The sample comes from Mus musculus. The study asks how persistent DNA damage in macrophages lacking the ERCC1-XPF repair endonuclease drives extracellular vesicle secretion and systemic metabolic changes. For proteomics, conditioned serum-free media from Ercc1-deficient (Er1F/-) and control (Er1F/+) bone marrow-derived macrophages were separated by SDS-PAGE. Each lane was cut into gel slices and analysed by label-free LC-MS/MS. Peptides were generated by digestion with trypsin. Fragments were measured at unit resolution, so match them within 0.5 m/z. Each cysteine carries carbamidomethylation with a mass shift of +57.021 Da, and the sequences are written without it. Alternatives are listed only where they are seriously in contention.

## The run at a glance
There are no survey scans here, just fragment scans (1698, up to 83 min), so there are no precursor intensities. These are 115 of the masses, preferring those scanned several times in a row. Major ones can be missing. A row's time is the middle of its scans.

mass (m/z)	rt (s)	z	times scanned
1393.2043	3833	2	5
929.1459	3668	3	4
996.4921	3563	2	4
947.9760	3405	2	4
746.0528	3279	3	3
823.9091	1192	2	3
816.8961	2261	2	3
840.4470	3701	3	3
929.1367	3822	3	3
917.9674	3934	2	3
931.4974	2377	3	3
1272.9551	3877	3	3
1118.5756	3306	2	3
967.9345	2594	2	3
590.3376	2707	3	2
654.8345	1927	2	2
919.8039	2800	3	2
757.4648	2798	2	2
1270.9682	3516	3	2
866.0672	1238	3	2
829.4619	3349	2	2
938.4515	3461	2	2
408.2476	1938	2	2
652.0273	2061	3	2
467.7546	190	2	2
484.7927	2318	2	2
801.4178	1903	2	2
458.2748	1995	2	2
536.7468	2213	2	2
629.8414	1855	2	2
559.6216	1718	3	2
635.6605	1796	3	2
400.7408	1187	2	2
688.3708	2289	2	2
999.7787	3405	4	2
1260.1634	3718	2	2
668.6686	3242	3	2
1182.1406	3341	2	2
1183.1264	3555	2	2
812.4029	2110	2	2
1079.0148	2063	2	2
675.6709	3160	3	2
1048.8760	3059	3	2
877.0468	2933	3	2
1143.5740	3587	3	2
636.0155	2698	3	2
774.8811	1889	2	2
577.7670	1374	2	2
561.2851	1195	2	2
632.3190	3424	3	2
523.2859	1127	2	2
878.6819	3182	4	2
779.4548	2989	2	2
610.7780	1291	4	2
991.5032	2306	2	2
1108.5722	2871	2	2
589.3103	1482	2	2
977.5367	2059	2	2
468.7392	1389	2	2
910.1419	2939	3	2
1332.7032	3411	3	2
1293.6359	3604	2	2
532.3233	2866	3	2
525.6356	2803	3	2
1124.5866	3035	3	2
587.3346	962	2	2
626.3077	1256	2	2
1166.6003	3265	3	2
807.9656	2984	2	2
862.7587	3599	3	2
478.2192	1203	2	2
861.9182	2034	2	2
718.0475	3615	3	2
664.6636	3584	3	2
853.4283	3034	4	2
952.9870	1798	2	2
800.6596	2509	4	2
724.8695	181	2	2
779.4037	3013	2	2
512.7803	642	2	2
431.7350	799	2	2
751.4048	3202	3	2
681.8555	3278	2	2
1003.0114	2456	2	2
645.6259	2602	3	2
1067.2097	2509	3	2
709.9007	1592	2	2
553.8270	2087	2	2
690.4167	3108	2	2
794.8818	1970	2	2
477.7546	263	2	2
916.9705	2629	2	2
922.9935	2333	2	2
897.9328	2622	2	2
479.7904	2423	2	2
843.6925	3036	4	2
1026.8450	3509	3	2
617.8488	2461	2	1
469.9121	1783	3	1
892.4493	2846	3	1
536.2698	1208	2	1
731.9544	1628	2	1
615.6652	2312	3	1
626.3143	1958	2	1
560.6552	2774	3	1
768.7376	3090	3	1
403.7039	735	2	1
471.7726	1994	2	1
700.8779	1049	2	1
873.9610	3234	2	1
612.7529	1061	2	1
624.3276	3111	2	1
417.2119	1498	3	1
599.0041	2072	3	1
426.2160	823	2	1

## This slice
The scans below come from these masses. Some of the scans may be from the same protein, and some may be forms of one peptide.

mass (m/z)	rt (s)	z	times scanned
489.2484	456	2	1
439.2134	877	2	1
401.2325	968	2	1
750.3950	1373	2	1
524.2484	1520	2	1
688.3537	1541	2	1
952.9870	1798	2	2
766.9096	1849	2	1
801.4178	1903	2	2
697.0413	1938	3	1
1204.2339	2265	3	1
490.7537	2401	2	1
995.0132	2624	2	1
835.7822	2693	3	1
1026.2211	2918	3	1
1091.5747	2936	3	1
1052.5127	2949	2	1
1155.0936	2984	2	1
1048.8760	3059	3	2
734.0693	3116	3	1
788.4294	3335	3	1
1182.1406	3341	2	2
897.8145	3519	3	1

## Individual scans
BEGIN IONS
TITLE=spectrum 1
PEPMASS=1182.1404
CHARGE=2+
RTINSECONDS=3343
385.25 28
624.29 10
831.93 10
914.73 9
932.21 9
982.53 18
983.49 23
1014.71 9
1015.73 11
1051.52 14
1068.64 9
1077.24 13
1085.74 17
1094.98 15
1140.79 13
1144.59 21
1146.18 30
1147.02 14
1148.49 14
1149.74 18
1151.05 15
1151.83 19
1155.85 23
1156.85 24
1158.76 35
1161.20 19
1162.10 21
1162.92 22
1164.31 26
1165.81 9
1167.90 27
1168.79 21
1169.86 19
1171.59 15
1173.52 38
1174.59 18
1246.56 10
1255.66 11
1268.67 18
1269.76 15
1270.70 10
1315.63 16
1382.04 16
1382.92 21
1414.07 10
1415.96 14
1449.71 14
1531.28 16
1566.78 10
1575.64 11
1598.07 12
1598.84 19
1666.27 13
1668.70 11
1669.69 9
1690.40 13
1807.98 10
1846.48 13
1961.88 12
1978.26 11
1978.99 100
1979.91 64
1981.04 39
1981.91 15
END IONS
Fragment assignments: 385.25: b3+; 624.29: b6+; 982.53: b10+; 1173.52: precursor-H2O++; 1268.67: y11+; 1269.76: y11+ 13C; 1315.63: b13+; 1598.07: y14+; 1668.70: y15+; 1669.69: y15+ 13C; 1978.99: y19+; 1979.91: y19+ 13C
Proposed peptide: LRDPAAAASELGYVFQAITLTR - probable, 90%
From: Uroporphyrinogen decarboxylase (Urod, P70697)

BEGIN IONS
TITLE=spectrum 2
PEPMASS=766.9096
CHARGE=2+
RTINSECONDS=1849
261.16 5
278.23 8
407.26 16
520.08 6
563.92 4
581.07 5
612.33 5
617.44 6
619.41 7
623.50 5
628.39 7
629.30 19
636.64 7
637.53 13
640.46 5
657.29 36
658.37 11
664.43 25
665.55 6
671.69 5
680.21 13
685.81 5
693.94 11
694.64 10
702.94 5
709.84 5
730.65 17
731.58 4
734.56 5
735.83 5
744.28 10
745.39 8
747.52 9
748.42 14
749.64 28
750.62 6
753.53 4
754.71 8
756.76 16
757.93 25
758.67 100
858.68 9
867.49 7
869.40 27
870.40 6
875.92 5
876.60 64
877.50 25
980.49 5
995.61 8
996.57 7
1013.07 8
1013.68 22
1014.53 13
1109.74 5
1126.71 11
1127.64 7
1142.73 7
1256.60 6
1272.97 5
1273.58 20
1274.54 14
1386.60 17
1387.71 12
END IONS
Fragment assignments: 261.16: b2-NH3+; 278.23: b2+; 407.26: b3+; 520.08: b4+; 563.92: y9++; 629.30: a5+; 637.53: b10++; 640.46: b5-NH3+; 657.29: b5+; 658.37: b5+ 13C; 664.43: y5+; 665.55: y5+ 13C; 693.94: b11++; 709.84: y11++; 757.93: precursor-H2O++; 869.40: b7+; 870.40: b7+ 13C; 876.60: y7+; 877.50: y7+ 13C; 980.49: b8-NH3+; 995.61: y8-H2O+; 1013.68: y8+; 1014.53: y8+ 13C; 1109.74: y9-NH3+; 1126.71: y9+; 1127.64: y9+ 13C; 1142.73: b9-H2O+; 1256.60: b10-NH3+; 1273.58: b10+; 1274.54: b10+ 13C; 1386.60: b11+; 1387.71: b11+ 13C
Proposed peptide: NYELHPDKYILK - secure, 99%
From: Cathepsin D (Ctsd, P18242)

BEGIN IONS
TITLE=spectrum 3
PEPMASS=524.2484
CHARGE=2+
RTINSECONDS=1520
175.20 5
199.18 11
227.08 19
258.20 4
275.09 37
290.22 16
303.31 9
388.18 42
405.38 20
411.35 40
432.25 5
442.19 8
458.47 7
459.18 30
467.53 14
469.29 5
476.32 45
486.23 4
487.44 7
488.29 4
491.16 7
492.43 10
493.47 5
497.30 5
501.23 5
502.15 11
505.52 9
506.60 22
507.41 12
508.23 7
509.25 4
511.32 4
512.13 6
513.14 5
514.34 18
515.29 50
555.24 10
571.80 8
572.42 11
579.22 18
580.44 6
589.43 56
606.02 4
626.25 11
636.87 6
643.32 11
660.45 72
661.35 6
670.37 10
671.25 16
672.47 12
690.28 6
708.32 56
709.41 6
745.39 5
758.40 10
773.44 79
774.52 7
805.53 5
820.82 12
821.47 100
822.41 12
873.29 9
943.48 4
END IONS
Fragment assignments: 175.20: y1+; 258.20: b2-NH3+; 275.09: b2+; 290.22: y2+; 388.18: b3+; 405.38: y3+; 442.19: b4-NH3+; 459.18: b4+; 467.53: y8++; 476.32: y4+; 515.29: precursor-H2O++; 555.24: b5-NH3+; 572.42: b5+; 589.43: y5+; 626.25: b6-NH3+; 643.32: b6+; 660.45: y6+; 661.35: y6+ 13C; 758.40: b7+; 773.44: y7+; 774.52: y7+ 13C; 873.29: b8+
Proposed peptide: NCLALADDR - secure, 99%
From: Core histone macro-H2A.1 (Macroh2a1, Q9QZQ8)

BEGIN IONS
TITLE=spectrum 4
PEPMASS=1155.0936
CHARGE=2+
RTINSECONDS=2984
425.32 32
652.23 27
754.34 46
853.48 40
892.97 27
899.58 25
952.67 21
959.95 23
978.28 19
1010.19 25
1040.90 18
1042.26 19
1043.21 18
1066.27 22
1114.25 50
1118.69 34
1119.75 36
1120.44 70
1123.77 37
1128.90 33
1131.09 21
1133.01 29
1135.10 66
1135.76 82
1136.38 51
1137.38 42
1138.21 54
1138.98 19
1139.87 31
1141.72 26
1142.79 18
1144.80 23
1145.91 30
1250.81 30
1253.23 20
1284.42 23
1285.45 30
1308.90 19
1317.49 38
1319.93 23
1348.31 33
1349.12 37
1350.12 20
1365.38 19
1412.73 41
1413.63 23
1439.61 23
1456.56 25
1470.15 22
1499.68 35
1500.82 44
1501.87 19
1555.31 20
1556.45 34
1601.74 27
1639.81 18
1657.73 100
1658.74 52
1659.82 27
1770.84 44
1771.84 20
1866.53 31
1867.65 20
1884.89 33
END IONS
Fragment assignments: 425.32: y3+; 754.34: y6+; 853.48: y7+; 952.67: y8+; 1042.26: y19++; 1145.91: precursor-H2O++; 1412.73: y12+; 1413.63: y12+ 13C; 1499.68: y13+; 1639.81: y15-H2O+; 1657.73: y15+; 1658.74: y15+ 13C; 1770.84: y16+; 1884.89: b18+
Proposed peptide: LLAQLLGTSEEDSVVDTIYDK - secure, 99%
From: MYG1 exonuclease (Myg1, Q9JK81)

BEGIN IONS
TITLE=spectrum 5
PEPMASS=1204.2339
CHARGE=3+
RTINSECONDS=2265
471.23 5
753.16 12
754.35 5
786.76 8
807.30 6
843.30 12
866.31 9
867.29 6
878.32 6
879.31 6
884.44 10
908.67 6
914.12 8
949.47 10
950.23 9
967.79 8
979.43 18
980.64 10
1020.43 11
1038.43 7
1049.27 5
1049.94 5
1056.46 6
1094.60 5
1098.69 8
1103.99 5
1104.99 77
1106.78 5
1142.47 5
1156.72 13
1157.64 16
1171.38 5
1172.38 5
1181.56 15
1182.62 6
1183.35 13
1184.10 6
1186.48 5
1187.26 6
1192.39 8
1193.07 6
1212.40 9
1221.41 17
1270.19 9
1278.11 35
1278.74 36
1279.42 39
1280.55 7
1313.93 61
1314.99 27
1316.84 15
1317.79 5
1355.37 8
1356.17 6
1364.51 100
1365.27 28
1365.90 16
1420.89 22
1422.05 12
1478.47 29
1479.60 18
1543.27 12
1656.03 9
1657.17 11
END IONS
Fragment assignments: 753.16: b7-H2O+; 807.30: y7+; 843.30: y15++; 866.31: b8-H2O+; 884.44: b8+; 908.67: y8+; 914.12: y17++; 949.47: y18++; 979.43: y9+; 1020.43: b20++; 1038.43: b10-H2O+; 1049.27: y20++; 1056.46: b10+; 1094.60: y10+; 1142.47: y32+++; 1156.72: y22++; 1171.38: b11+; 1172.38: b11+ 13C; 1181.56: y11+; 1182.62: y11+ 13C; 1278.11: y24++; 1313.93: y25++; 1316.84: b25++; 1355.37: y26-H2O++; 1364.51: y26++; 1420.89: y27++; 1478.47: y28++; 1656.03: y31++
Proposed peptide: EGNPEEDITADQTNAQAAALYKVSDATGQM(+15.99)NLTK - secure, 99%
From: Macrophage-capping protein (Capg, Q99LB4)

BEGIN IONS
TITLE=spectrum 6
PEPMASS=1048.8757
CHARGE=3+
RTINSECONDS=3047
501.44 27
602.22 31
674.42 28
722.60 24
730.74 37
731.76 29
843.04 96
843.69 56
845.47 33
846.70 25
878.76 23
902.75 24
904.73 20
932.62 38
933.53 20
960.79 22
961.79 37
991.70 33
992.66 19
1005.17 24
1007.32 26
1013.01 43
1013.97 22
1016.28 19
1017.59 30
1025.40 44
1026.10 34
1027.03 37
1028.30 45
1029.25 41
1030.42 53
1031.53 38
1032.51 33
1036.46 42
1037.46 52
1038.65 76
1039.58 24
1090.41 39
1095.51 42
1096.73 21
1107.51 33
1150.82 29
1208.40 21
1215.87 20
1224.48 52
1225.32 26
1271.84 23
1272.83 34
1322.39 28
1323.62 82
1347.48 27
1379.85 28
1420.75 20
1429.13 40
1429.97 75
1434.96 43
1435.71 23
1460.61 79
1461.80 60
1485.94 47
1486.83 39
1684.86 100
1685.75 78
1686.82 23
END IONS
Fragment assignments: 501.44: y4+ or b5+; 602.22: y5+ or b6+; 674.42: b12++; 843.04: y14++; 845.47: y7+; 902.75: b16-H2O++; 932.62: y8+; 933.53: y8+ 13C; 960.79: b17++; 991.70: b9+; 992.66: b9+ 13C; 1025.40: b18++; 1028.30: y17++; 1090.41: b10+; 1095.51: y9+; 1107.51: b19++; 1150.82: b20++; 1208.40: b21++; 1215.87: y20++; 1224.48: y10+; 1225.32: y10+ 13C; 1322.39: b23++ or y22++; 1323.62: y11+; 1347.48: b12+; 1379.85: b24++; 1429.13: b25++; 1460.61: b13+; 1461.80: b13+ 13C; 1485.94: b26++; 1684.86: y14+; 1685.75: y14+ 13C
Proposed peptide: SLDKGTLYIVEQIPTYVEYSDQTNVLR - secure, 99%
From: Phospholipase B-like 1 (Plbd1, Q8VCI0)

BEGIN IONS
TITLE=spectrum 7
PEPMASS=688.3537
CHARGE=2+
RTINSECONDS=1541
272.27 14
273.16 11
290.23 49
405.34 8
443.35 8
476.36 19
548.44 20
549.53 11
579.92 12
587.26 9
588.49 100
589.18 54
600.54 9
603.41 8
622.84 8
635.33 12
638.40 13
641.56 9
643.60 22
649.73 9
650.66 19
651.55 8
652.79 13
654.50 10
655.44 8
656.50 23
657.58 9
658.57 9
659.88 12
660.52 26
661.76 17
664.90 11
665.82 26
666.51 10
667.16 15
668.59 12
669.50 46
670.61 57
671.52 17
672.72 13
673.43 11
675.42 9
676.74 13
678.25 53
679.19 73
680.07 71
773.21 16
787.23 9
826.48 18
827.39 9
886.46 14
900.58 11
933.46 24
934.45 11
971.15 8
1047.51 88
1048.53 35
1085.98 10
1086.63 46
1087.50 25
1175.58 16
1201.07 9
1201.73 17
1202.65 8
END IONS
Relative to scan 3, the neutral mass is about 328.21 Da heavier. The peaks in common include scan 3's y2+, y3+, y4+, y5+ and y6+. Shifted by that mass: scan 3's b2+ to 603.41 (b5+ here), b5+ to 900.58 (b8+ here), b7+ to 1086.63 (b10+ here), b8+ to 1201.73 (b11+ here).
Fragment assignments: 272.27: y2-H2O+; 290.23: y2+; 405.34: y3+; 443.35: b4+; 476.36: y4+; 588.49: y10++; 589.18: y5+; 603.41: b5+; 660.52: y6+; 679.19: precursor-H2O++; 900.58: b8+; 933.46: y8+; 934.45: y8+ 13C; 1047.51: y9+; 1048.53: y9+ 13C; 1086.63: b10+; 1087.50: b10+ 13C; 1175.58: y10+; 1201.73: b11+; 1202.65: b11+ 13C
Proposed peptide: TVKNCLALADDR - secure, 99%
From: Core histone macro-H2A.1 (Macroh2a1, Q9QZQ8)

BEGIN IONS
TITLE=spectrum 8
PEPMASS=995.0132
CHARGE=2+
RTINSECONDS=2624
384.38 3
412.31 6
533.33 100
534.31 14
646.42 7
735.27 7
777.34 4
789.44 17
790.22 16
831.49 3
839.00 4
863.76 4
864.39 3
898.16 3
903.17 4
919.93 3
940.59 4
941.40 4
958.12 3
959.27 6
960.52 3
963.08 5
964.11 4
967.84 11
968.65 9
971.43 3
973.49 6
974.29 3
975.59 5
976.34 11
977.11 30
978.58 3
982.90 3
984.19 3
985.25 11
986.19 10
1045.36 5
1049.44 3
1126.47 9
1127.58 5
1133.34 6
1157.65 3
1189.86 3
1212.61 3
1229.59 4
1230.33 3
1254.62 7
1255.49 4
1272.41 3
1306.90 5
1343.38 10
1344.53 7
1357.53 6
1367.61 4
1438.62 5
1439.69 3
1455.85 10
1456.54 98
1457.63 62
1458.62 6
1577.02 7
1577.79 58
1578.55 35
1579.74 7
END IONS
Fragment assignments: 384.38: a5+; 412.31: b5+; 533.33: y4+; 534.31: y4+ 13C; 646.42: y5+; 777.34: y6+; 789.44: y13++; 839.00: y14++; 903.17: y16++; 940.59: y7+; 1049.44: b11+; 1126.47: y9+; 1127.58: y9+ 13C; 1212.61: b12+; 1254.62: y10+; 1255.49: y10+ 13C; 1367.61: y11+; 1456.54: b14+; 1457.63: b14+ 13C; 1577.79: y13+
Proposed peptide: AIGAVPLIQGEYMIPCEK - secure, 99%
From: Cathepsin D (Ctsd, P18242)

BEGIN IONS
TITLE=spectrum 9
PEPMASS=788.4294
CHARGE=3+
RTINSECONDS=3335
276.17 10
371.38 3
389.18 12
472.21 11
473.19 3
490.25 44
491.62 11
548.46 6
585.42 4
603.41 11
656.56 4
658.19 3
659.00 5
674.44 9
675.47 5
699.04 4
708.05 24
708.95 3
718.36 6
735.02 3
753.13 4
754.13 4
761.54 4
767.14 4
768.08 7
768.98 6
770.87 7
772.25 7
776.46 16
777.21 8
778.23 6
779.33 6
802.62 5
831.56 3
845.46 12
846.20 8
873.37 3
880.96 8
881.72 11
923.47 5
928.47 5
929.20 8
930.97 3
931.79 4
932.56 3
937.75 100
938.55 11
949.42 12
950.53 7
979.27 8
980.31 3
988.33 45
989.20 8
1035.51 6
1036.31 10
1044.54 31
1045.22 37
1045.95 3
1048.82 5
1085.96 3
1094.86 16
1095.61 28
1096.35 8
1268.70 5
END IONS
Fragment assignments: 276.17: y2+; 389.18: y3+; 472.21: y4-H2O+; 473.19: y4-H2O+ 13C; 490.25: y4+; 491.62: b10++; 548.46: b11++; 585.42: y5-H2O+; 603.41: y5+; 674.44: y6+; 675.47: y6+ 13C; 708.05: b14++; 802.62: y7+; 845.46: b16++; 880.96: b17++; 937.75: b18++; 949.42: y8+; 950.53: y8+ 13C; 979.27: b19-H2O++; 988.33: b19++; 1044.54: b20++; 1094.86: b21++; 1095.61: b11+; 1268.70: y11+
Proposed peptide: LRDPAAAASELGYVFQAITLTR - secure, 99%
From: Uroporphyrinogen decarboxylase (Urod, P70697)

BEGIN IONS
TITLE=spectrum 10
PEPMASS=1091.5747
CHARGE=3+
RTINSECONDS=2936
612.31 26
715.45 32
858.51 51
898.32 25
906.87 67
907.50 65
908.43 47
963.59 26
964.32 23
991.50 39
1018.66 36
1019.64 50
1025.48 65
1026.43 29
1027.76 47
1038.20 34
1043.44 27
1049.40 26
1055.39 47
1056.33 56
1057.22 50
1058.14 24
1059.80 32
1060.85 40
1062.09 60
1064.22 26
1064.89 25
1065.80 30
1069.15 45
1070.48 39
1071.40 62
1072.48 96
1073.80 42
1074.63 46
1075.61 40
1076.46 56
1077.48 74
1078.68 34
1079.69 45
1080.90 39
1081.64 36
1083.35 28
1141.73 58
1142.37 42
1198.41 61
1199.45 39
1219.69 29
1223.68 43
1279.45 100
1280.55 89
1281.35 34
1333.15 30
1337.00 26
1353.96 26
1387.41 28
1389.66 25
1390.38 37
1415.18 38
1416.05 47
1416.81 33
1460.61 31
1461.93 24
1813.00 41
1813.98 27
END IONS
Compared with scan 6, the neutral mass is about 128.10 Da heavier. Shared peaks include scan 6's b9+, b13+ and b18++. Shifted by that mass, divided by the ion's charge: scan 6's y9+ to 1223.68 (y10+ here), y14+ to 1813.00 (y15+ here), y14++ to 906.87 (y15++ here).
Fragment assignments: 612.31: y10++ or y5-NH3+; 715.45: b7+; 858.51: y7+; 898.32: y15-H2O++ or y15-NH3++; 906.87: y15++; 963.59: y16++ or a9+; 991.50: b9+; 1025.48: b18++; 1027.76: y17++; 1083.35: y18-H2O++ or y18-NH3++; 1141.73: y19++; 1198.41: y20++; 1219.69: b11+; 1223.68: y10+; 1415.18: y24++; 1460.61: b13+; 1813.00: y15+; 1813.98: y15+ 13C
Proposed peptide: SLDKGTLYIVEQIPTYVEYSDQTNVLRK - probable, 90%
From: Phospholipase B-like 1 (Plbd1, Q8VCI0)

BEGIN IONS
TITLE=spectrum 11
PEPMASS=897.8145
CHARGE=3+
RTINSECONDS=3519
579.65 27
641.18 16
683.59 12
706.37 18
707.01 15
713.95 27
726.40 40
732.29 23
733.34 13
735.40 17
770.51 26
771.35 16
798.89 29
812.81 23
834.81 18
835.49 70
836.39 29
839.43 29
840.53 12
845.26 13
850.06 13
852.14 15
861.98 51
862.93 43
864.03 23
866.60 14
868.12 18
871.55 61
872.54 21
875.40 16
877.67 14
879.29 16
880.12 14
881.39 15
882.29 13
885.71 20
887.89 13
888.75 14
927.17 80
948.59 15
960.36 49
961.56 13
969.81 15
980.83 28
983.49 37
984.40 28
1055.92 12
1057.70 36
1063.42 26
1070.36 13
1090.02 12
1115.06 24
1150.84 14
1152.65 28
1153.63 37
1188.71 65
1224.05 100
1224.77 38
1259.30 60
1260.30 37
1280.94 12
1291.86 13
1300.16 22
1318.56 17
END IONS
Fragment assignments: 706.37: b12++; 726.40: y6+; 732.29: b6+; 733.34: b6+ 13C; 770.51: b14++; 839.43: y7+; 840.53: y7+ 13C; 868.12: y16++; 927.17: b17++; 980.83: y18++; 983.49: b18++; 1152.65: y10+; 1224.05: b22++; 1224.77: y22++; 1259.30: b23++
Proposed peptide: SREFVIPQEVILGAGQQLFDFAAR - secure, 99%
From: Hexokinase-3 (Hk3, Q3TRM8)

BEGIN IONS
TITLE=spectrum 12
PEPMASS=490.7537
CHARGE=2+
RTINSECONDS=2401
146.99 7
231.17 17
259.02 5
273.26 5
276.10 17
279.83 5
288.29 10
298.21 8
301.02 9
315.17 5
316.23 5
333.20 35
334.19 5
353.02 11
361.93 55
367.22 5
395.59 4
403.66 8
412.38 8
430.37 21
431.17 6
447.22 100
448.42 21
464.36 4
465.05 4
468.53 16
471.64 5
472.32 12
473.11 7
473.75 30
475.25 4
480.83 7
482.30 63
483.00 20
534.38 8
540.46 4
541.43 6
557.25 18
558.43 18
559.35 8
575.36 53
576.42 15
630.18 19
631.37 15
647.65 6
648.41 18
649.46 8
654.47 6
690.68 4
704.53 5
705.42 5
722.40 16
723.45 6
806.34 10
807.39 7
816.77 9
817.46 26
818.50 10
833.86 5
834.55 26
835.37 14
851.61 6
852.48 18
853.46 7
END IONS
Fragment assignments: 146.99: y1+; 231.17: a2+; 288.29: y4++; 315.17: y2-H2O+; 333.20: y2+; 361.93: y5++; 447.22: y3+; 448.42: y3+ 13C; 534.38: b4+; 575.36: y4+; 576.42: y4+ 13C; 648.41: b5+; 649.46: b5+ 13C; 722.40: y5+; 723.45: y5+ 13C; 817.46: b6-NH3+; 818.50: b6-NH3+ 13C; 834.55: b6+; 835.37: b6+ 13C; 852.48: y6-NH3+; 853.46: y6-NH3+ 13C
Proposed peptide: (-17.03)-QFFKNWK - secure, 98%
From: Macrophage-capping protein (Capg, Q99LB4)

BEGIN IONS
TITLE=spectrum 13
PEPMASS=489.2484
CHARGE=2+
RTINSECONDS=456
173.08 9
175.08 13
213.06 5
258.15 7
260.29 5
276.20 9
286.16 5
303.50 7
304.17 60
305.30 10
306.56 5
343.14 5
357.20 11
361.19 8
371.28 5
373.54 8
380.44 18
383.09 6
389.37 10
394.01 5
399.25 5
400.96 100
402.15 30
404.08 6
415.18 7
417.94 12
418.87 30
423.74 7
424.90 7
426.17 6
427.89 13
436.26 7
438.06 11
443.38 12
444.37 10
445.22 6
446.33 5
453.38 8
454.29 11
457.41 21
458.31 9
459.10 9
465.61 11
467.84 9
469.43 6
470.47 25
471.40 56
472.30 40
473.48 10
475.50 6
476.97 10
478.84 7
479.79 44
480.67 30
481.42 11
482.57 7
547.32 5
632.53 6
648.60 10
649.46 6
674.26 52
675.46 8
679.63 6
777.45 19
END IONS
Fragment assignments: 173.08: a2+; 175.08: y1+; 286.16: y2-H2O+; 304.17: y2+; 389.37: y6++; 479.79: precursor-H2O++; 547.32: y4+; 674.26: b6+; 675.46: b6+ 13C; 777.45: y6+
Proposed peptide: TVETKDER - secure, 98%
From: Bridging integrator 2 (Bin2, D3Z6Q9)

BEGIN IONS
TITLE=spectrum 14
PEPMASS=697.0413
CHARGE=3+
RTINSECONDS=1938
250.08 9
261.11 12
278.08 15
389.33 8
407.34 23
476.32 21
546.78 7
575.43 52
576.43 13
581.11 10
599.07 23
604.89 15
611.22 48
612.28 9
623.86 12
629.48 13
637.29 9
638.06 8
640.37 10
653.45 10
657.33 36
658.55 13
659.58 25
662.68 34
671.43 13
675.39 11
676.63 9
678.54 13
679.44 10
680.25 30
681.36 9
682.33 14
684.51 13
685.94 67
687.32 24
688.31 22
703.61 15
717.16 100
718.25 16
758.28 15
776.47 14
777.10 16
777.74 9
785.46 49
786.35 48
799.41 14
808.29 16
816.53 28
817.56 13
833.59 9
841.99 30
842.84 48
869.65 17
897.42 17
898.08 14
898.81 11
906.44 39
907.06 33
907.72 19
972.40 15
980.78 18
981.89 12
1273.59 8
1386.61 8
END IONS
Against scan 2, this peptide measures about 556.30 Da heavier. The peaks in common include scan 2's b2+, b5+, b10+ and b10++. Moved by the same mass, divided by the ion's charge: that scan's b11++ to 972.40 (b17++ here), y9++ to 841.99 (y15++ here).
Fragment assignments: 261.11: y3+ or b2-NH3+; 278.08: b2+; 389.33: y4+; 476.32: y5+; 546.78: y10++; 575.43: y6+; 576.43: y6+ 13C; 581.11: b9++; 611.22: y11++; 637.29: b10++; 640.37: b5-NH3+; 657.33: b5+; 703.61: y7+; 717.16: y13++; 758.28: b12++; 776.47: y14-H2O++; 785.46: y14++; 816.53: y8+; 817.56: y8+ 13C; 841.99: y15++; 906.44: y16++; 972.40: b17++; 1273.59: b10+
Proposed peptide: NYELHPDKYILKVSQGGK - secure, 99%
From: Cathepsin D (Ctsd, P18242)

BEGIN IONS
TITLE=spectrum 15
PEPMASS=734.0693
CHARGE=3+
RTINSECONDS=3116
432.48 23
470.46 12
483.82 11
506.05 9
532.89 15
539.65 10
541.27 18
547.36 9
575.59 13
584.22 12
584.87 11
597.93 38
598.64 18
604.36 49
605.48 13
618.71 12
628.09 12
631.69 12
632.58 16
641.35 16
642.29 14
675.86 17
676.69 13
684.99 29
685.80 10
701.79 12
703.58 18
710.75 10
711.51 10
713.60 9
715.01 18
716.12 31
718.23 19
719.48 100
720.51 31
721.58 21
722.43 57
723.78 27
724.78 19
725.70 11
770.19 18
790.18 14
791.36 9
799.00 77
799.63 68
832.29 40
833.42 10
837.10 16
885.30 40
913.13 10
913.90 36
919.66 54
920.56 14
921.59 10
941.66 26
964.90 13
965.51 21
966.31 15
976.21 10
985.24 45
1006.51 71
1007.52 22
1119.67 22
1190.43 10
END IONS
Fragment assignments: 470.46: b4+; 506.05: b9++; 547.36: y5+; 597.93: b11++; 604.36: y6+; 605.48: y6+ 13C; 684.99: b13++; 719.48: y7+; 720.51: y7+ 13C; 799.00: b15++; 832.29: y8+; 833.42: y8+ 13C; 885.30: b17++; 919.66: y9+; 920.56: y9+ 13C; 941.66: b18++; 985.24: b19++; 1006.51: y10+; 1007.52: y10+ 13C; 1119.67: y11+
Proposed peptide: RAIEKLAVEALSSLDGDLSGR - secure, 99%
From: Creatine kinase B-type (Ckb, Q04447)

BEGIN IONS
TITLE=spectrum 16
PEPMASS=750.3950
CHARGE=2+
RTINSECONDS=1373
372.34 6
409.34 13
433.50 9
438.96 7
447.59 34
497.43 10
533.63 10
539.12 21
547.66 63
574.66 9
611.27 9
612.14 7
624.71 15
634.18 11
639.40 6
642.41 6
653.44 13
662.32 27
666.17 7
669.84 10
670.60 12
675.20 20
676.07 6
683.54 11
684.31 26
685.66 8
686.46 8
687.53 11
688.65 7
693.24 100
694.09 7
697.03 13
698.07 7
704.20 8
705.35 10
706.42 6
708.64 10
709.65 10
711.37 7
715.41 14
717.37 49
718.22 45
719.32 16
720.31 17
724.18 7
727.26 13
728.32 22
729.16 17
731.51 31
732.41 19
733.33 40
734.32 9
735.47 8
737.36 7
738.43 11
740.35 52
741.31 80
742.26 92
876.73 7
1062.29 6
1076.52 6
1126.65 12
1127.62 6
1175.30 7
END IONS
Fragment assignments: 447.59: b8++; 547.66: b10++; 693.24: b6+; 694.09: b6+ 13C; 741.31: precursor-H2O++; 742.26: precursor-NH3++; 1076.52: b10-NH3+
Proposed peptide: RLIRGPAEAEATTD - probable, 90%
From: Twinfilin-1 (Twf1, Q91YR1)

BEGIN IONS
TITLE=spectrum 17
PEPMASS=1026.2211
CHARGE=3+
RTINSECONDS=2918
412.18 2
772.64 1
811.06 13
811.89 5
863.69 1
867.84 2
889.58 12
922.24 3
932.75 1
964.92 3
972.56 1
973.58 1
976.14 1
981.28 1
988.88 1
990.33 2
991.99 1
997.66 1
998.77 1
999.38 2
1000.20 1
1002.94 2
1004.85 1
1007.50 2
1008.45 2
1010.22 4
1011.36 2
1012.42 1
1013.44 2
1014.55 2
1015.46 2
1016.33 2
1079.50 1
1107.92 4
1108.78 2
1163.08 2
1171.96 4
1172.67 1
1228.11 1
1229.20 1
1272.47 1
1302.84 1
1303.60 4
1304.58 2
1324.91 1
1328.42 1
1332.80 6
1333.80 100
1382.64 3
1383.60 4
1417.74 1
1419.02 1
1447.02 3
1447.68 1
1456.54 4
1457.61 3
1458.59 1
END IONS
Relative to scan 8, this peptide measures about 1087.63 Da heavier. Shared peaks include scan 8's b5+. Moved by the same mass, divided by the ion's charge: scan 8's y14++ to 1382.64 (y24++ here), y16++ to 1447.02 (y26++ here).
Fragment assignments: 412.18: b5+; 811.06: y14++; 867.84: y15++; 889.58: y23+++; 964.92: y26+++; 1107.92: y19++; 1171.96: y20++; 1382.64: y24++; 1447.02: y26++
Proposed peptide: AIGAVPLIQGEYMIPCEKVSSLPTVYLK - probable, 90%
From: Cathepsin D (Ctsd, P18242)

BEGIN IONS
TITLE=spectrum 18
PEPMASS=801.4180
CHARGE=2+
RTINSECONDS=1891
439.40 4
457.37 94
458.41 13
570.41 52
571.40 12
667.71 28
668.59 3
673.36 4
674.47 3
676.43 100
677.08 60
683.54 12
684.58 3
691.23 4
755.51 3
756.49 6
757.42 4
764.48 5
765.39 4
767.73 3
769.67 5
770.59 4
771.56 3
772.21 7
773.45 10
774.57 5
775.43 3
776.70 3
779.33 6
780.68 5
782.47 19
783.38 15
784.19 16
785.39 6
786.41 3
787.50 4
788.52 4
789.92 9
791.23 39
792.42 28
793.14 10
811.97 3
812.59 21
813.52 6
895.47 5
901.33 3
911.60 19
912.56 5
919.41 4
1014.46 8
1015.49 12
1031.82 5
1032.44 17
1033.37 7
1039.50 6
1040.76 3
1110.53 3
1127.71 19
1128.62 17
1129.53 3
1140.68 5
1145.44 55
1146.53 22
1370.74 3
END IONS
Fragment assignments: 439.40: y4-H2O+; 457.37: y4+; 458.41: y4+ 13C; 570.41: y5+; 571.40: y5+ 13C; 667.71: y12-H2O++; 673.36: b6-H2O+; 676.43: y12++; 683.54: y6+; 684.58: y6+ 13C; 691.23: b6+; 773.45: b7-NH3+; 774.57: b7-NH3+ 13C; 812.59: y7+; 813.52: y7+ 13C; 901.33: b8-H2O+; 911.60: y8+; 912.56: y8+ 13C; 919.41: b8+; 1014.46: b9-H2O+; 1015.49: b9-NH3+; 1032.44: b9+; 1033.37: b9+ 13C; 1039.50: y9+; 1127.71: b10-H2O+; 1140.68: y10+; 1145.44: b10+; 1146.53: b10+ 13C; 1370.74: b12+
Proposed peptide: YSPNTQVEILPQGR - secure, 99%
From: Macrophage-capping protein (Capg, Q99LB4)

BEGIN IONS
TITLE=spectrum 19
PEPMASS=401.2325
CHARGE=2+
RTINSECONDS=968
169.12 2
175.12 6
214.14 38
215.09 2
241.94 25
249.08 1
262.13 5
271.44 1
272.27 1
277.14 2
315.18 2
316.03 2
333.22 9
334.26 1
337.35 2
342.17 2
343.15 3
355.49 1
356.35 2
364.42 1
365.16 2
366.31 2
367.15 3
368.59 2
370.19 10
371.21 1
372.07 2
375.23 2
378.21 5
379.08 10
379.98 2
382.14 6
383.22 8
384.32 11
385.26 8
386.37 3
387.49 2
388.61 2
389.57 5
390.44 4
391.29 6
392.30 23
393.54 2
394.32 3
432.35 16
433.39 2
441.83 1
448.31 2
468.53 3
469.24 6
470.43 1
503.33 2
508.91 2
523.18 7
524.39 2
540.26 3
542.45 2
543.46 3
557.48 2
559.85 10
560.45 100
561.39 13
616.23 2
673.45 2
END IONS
Fragment assignments: 175.12: y1+; 214.14: a2+; 241.94: b2+; 262.13: y2+; 333.22: y3+; 392.30: precursor-H2O++; 469.24: b4+; 470.43: b4+ 13C; 523.18: b5-NH3+; 540.26: b5+; 560.45: y5+; 561.39: y5+ 13C
Proposed peptide: QILNASR - probable, 95%
From: Zinc finger protein 106 (Znf106, O88466)

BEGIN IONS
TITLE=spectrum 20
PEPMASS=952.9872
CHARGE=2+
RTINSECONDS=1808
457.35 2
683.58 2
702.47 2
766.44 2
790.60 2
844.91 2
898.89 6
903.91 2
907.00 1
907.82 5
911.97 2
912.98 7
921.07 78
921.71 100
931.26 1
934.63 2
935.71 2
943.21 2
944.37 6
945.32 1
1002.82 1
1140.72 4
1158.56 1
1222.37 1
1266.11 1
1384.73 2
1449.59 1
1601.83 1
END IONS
Relative to scan 18, this peptide measures about 303.14 Da heavier. Recurring here: scan 18's y4+, y6+ and y10+.
Fragment assignments: 457.35: y4+; 683.58: y6+; 1140.72: y10+
Proposed peptide: M(+15.99)RYSPNTQVEILPQGR - probable, 90%
From: Macrophage-capping protein (Capg, Q99LB4)

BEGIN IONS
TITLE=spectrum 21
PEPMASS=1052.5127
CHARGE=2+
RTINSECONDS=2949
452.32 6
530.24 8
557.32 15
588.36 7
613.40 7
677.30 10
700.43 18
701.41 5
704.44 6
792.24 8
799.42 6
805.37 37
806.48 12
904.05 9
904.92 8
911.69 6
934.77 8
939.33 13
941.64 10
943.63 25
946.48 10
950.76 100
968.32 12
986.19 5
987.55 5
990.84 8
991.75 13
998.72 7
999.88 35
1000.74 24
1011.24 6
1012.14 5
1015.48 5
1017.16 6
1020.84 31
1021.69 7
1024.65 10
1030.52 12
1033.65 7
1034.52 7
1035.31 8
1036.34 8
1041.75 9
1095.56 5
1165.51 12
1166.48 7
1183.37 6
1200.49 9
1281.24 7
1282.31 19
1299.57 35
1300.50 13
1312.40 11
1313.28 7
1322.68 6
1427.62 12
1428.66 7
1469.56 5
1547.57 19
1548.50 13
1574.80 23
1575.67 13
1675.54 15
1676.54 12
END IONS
Fragment assignments: 530.24: b5+; 557.32: y5+; 677.30: b6+; 704.44: y6+; 792.24: b7+; 805.37: y7+; 806.48: y7+ 13C; 939.33: b8+; 941.64: y16-H2O++; 943.63: b16++; 950.76: y16++; 999.88: b17++; 1033.65: y9-H2O+; 1035.31: b9-H2O+; 1165.51: y10+; 1166.48: y10+ 13C; 1183.37: b10-NH3+; 1200.49: b10+; 1299.57: b11+; 1300.50: b11+ 13C; 1427.62: y12+; 1428.66: y12+ 13C; 1547.57: b13+; 1548.50: b13+ 13C; 1574.80: y13+; 1575.67: y13+ 13C; 1675.54: b14+; 1676.54: b14+ 13C
Proposed peptide: GM(+15.99)PEVFDFNFVTM(+15.99)KPILS - secure, 99%
From: Phospholipase B-like 1 (Plbd1, Q8VCI0)

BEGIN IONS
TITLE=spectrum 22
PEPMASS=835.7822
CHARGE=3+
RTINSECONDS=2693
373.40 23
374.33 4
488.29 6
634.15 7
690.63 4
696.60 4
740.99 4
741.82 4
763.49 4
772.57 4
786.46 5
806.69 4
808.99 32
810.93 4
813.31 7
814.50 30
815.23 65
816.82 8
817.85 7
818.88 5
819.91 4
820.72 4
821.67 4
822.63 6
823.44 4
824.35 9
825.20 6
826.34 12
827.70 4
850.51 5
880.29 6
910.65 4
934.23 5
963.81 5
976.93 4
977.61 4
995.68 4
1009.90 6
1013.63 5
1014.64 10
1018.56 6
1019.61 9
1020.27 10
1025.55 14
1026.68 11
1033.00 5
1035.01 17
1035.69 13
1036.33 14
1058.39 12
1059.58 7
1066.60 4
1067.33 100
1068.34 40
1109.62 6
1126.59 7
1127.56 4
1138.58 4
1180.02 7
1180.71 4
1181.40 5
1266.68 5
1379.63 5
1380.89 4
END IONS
Fragment assignments: 373.40: y3+; 374.33: y3+ 13C; 488.29: y4+; 690.63: b13++; 696.60: b6+; 740.99: y13++; 850.51: y7+; 910.65: b8+; 1018.56: y18++; 1025.55: b9+; 1026.68: b9+ 13C; 1058.39: b19-H2O++; 1067.33: b19++; 1126.59: y9+; 1127.56: y9+ 13C; 1138.58: b10+; 1266.68: b12+
Proposed peptide: SIRLPETIDLGALYLSM(+15.99)KDPEK - secure, 99%
From: Pleckstrin (Plek, Q9JHK5)

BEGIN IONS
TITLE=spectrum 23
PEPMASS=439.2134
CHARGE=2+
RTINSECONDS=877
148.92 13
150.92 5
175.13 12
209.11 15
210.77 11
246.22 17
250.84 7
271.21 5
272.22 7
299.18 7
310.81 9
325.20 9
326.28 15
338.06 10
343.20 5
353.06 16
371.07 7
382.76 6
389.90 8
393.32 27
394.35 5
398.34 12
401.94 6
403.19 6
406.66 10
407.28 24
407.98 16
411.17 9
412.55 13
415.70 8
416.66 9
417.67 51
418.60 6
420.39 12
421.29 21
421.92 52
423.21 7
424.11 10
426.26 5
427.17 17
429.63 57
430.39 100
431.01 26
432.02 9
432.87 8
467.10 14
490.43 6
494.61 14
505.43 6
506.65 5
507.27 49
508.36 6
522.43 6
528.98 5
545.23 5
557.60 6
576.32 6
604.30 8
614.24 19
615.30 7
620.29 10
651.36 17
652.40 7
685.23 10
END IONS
Fragment assignments: 175.13: y1+; 246.22: y2+; 310.81: y5++; 393.32: y3+; 394.35: y3+ 13C; 430.39: precursor-H2O++; 507.27: y4+; 508.36: y4+ 13C; 614.24: b6-H2O+; 620.29: y5+
Proposed peptide: EGALNM(+15.99)AR - secure, 99%
From: MYG1 exonuclease (Myg1, Q9JK81)

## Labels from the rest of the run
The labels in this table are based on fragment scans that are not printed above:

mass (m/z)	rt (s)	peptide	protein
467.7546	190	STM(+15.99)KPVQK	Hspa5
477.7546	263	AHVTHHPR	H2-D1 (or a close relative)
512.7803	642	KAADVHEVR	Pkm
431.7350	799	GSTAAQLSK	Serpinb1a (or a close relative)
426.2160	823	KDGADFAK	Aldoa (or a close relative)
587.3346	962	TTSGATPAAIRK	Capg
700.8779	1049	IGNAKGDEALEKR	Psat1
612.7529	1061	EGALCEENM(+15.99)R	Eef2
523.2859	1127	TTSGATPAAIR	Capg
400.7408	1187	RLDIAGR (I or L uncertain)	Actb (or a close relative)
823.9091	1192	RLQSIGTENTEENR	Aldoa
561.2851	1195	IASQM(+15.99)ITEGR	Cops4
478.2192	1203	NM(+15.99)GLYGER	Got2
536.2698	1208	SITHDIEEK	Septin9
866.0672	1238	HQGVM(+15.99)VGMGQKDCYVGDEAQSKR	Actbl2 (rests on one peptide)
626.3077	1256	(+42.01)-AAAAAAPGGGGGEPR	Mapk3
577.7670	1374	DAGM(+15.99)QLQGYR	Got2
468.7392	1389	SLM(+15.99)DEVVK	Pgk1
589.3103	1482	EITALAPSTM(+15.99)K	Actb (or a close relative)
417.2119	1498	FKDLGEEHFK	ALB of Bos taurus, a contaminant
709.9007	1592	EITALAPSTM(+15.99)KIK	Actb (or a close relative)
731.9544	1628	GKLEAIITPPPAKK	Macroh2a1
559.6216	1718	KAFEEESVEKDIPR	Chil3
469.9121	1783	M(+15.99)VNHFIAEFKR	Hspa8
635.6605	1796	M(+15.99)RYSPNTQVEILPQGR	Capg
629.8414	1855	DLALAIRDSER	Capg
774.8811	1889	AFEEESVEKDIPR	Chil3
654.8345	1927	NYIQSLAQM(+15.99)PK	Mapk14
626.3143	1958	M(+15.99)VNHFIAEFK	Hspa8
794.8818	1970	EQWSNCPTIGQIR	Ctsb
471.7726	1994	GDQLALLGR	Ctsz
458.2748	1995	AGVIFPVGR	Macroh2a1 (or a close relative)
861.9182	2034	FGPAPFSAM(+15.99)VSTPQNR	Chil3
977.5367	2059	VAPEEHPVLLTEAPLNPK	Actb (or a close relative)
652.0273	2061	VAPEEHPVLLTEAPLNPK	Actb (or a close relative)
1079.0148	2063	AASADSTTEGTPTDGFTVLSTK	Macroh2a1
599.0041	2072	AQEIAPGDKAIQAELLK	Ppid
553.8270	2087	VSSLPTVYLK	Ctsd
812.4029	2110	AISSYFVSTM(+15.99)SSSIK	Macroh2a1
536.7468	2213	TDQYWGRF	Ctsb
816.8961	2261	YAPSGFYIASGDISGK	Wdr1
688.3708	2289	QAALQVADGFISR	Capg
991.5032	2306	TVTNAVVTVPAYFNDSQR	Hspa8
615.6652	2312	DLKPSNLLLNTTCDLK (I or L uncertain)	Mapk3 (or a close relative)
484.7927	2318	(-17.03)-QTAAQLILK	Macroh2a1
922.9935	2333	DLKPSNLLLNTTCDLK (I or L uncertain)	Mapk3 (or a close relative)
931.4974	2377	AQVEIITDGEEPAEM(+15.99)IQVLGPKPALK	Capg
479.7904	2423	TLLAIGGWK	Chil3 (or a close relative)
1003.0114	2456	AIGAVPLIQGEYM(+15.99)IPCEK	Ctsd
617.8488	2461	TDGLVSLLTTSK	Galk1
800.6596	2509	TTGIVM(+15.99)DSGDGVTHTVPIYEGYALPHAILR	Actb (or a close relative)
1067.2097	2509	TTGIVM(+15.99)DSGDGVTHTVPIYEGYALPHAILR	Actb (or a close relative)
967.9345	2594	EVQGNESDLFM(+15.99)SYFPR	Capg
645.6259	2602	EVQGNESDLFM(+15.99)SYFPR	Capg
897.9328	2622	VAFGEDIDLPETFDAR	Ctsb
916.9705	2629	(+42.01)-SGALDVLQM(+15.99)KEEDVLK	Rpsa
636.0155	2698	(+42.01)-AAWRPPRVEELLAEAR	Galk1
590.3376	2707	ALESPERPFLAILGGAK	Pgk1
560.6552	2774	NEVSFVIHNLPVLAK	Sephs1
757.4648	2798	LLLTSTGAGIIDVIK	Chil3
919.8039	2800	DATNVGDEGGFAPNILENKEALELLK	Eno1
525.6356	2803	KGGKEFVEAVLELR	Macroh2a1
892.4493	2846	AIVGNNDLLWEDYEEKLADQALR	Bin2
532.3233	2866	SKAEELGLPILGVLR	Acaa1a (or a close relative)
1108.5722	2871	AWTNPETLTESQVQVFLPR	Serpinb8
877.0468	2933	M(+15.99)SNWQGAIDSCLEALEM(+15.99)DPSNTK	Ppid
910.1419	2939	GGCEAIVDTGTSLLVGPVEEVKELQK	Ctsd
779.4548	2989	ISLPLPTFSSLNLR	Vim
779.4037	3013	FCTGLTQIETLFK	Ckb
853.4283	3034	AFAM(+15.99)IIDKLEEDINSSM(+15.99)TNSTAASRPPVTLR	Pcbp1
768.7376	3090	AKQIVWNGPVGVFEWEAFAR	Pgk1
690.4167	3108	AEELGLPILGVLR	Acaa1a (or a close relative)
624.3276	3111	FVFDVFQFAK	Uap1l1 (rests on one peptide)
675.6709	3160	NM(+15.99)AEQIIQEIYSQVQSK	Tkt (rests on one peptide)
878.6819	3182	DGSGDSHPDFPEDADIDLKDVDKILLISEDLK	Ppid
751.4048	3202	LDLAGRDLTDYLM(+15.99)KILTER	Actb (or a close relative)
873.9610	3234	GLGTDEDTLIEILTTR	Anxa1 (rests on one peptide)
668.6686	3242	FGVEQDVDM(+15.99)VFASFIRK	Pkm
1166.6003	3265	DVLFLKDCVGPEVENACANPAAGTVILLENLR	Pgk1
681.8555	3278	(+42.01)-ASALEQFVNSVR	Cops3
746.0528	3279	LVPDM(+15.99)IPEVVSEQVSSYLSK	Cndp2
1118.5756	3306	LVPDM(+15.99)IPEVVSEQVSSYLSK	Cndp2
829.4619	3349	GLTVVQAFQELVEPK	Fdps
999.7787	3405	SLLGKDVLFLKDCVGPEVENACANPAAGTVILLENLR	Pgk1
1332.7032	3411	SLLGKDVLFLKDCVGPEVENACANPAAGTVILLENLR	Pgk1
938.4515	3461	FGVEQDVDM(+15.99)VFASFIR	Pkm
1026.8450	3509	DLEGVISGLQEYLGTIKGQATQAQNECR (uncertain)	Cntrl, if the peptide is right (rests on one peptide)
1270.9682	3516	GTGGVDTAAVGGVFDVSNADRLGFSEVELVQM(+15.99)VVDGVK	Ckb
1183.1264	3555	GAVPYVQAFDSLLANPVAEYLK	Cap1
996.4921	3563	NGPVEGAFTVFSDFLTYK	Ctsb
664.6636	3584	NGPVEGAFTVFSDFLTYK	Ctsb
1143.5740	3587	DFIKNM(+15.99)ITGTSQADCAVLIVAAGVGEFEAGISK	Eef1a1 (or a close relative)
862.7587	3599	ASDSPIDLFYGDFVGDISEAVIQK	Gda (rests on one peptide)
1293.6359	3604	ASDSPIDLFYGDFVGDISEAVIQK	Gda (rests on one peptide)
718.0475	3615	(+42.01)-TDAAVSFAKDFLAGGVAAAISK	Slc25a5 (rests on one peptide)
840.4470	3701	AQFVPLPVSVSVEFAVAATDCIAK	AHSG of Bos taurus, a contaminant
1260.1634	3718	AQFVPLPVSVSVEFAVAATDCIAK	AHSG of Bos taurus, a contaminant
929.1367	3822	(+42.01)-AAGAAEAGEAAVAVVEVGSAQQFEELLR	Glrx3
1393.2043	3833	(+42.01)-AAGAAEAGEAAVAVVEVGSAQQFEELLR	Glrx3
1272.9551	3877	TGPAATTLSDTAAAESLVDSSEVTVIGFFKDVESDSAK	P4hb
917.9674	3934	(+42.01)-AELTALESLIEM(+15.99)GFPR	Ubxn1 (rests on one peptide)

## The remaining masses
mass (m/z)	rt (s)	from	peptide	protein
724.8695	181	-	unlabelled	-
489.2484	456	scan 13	TVETKDER	Bin2
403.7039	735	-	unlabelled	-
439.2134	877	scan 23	EGALNM(+15.99)AR	Myg1
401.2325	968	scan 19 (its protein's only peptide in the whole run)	QILNASR	Znf106 (rests on one peptide)
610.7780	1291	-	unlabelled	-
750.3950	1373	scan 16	RLIRGPAEAEATTD	Twf1
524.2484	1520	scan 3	NCLALADDR	Macroh2a1
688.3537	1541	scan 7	TVKNCLALADDR	Macroh2a1
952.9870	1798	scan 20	M(+15.99)RYSPNTQVEILPQGR	Capg
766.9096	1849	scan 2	NYELHPDKYILK	Ctsd
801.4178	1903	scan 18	YSPNTQVEILPQGR	Capg
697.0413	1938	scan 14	NYELHPDKYILKVSQGGK	Ctsd
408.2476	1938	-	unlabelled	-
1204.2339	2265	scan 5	EGNPEEDITADQTNAQAAALYKVSDATGQM(+15.99)NLTK	Capg
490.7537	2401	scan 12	(-17.03)-QFFKNWK	Capg
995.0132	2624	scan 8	AIGAVPLIQGEYMIPCEK	Ctsd
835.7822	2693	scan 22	SIRLPETIDLGALYLSM(+15.99)KDPEK	Plek
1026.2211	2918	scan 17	AIGAVPLIQGEYMIPCEKVSSLPTVYLK	Ctsd
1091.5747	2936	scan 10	SLDKGTLYIVEQIPTYVEYSDQTNVLRK	Plbd1
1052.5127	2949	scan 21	GM(+15.99)PEVFDFNFVTM(+15.99)KPILS	Plbd1
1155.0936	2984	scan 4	LLAQLLGTSEEDSVVDTIYDK	Myg1
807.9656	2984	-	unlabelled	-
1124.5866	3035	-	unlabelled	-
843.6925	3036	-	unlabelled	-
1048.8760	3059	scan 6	SLDKGTLYIVEQIPTYVEYSDQTNVLR	Plbd1
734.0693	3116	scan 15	RAIEKLAVEALSSLDGDLSGR	Ckb
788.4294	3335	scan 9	LRDPAAAASELGYVFQAITLTR	Urod
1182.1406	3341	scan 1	LRDPAAAASELGYVFQAITLTR	Urod
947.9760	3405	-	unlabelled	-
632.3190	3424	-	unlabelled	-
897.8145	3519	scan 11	SREFVIPQEVILGAGQQLFDFAAR	Hk3
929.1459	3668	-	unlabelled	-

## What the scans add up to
- Scans 2, 8, 14 and 17: 4 peptides of Cathepsin D (Ctsd, P18242). These scans cover residues 312-339 and 344-361 of its 410 residues.
- Scans 3 and 7: 2 peptides of Core histone macro-H2A.1 (Macroh2a1, Q9QZQ8). These scans cover residues 290-301 of its 369 residues.
- Scans 4 and 23: 2 peptides of MYG1 exonuclease (Myg1, Q9JK81). These scans cover residues 142-162 and 355-362 of its 380 residues.
- Scans 5, 12, 18 and 20: 4 peptides of Macrophage-capping protein (Capg, Q99LB4). These scans cover residues 233-266, 321-336 and 343-349 of its 349 residues.
- Scans 6, 10 and 21: 3 peptides of Phospholipase B-like 1 (Plbd1, Q8VCI0). These scans cover residues 369-396 and 533-550 of its 550 residues.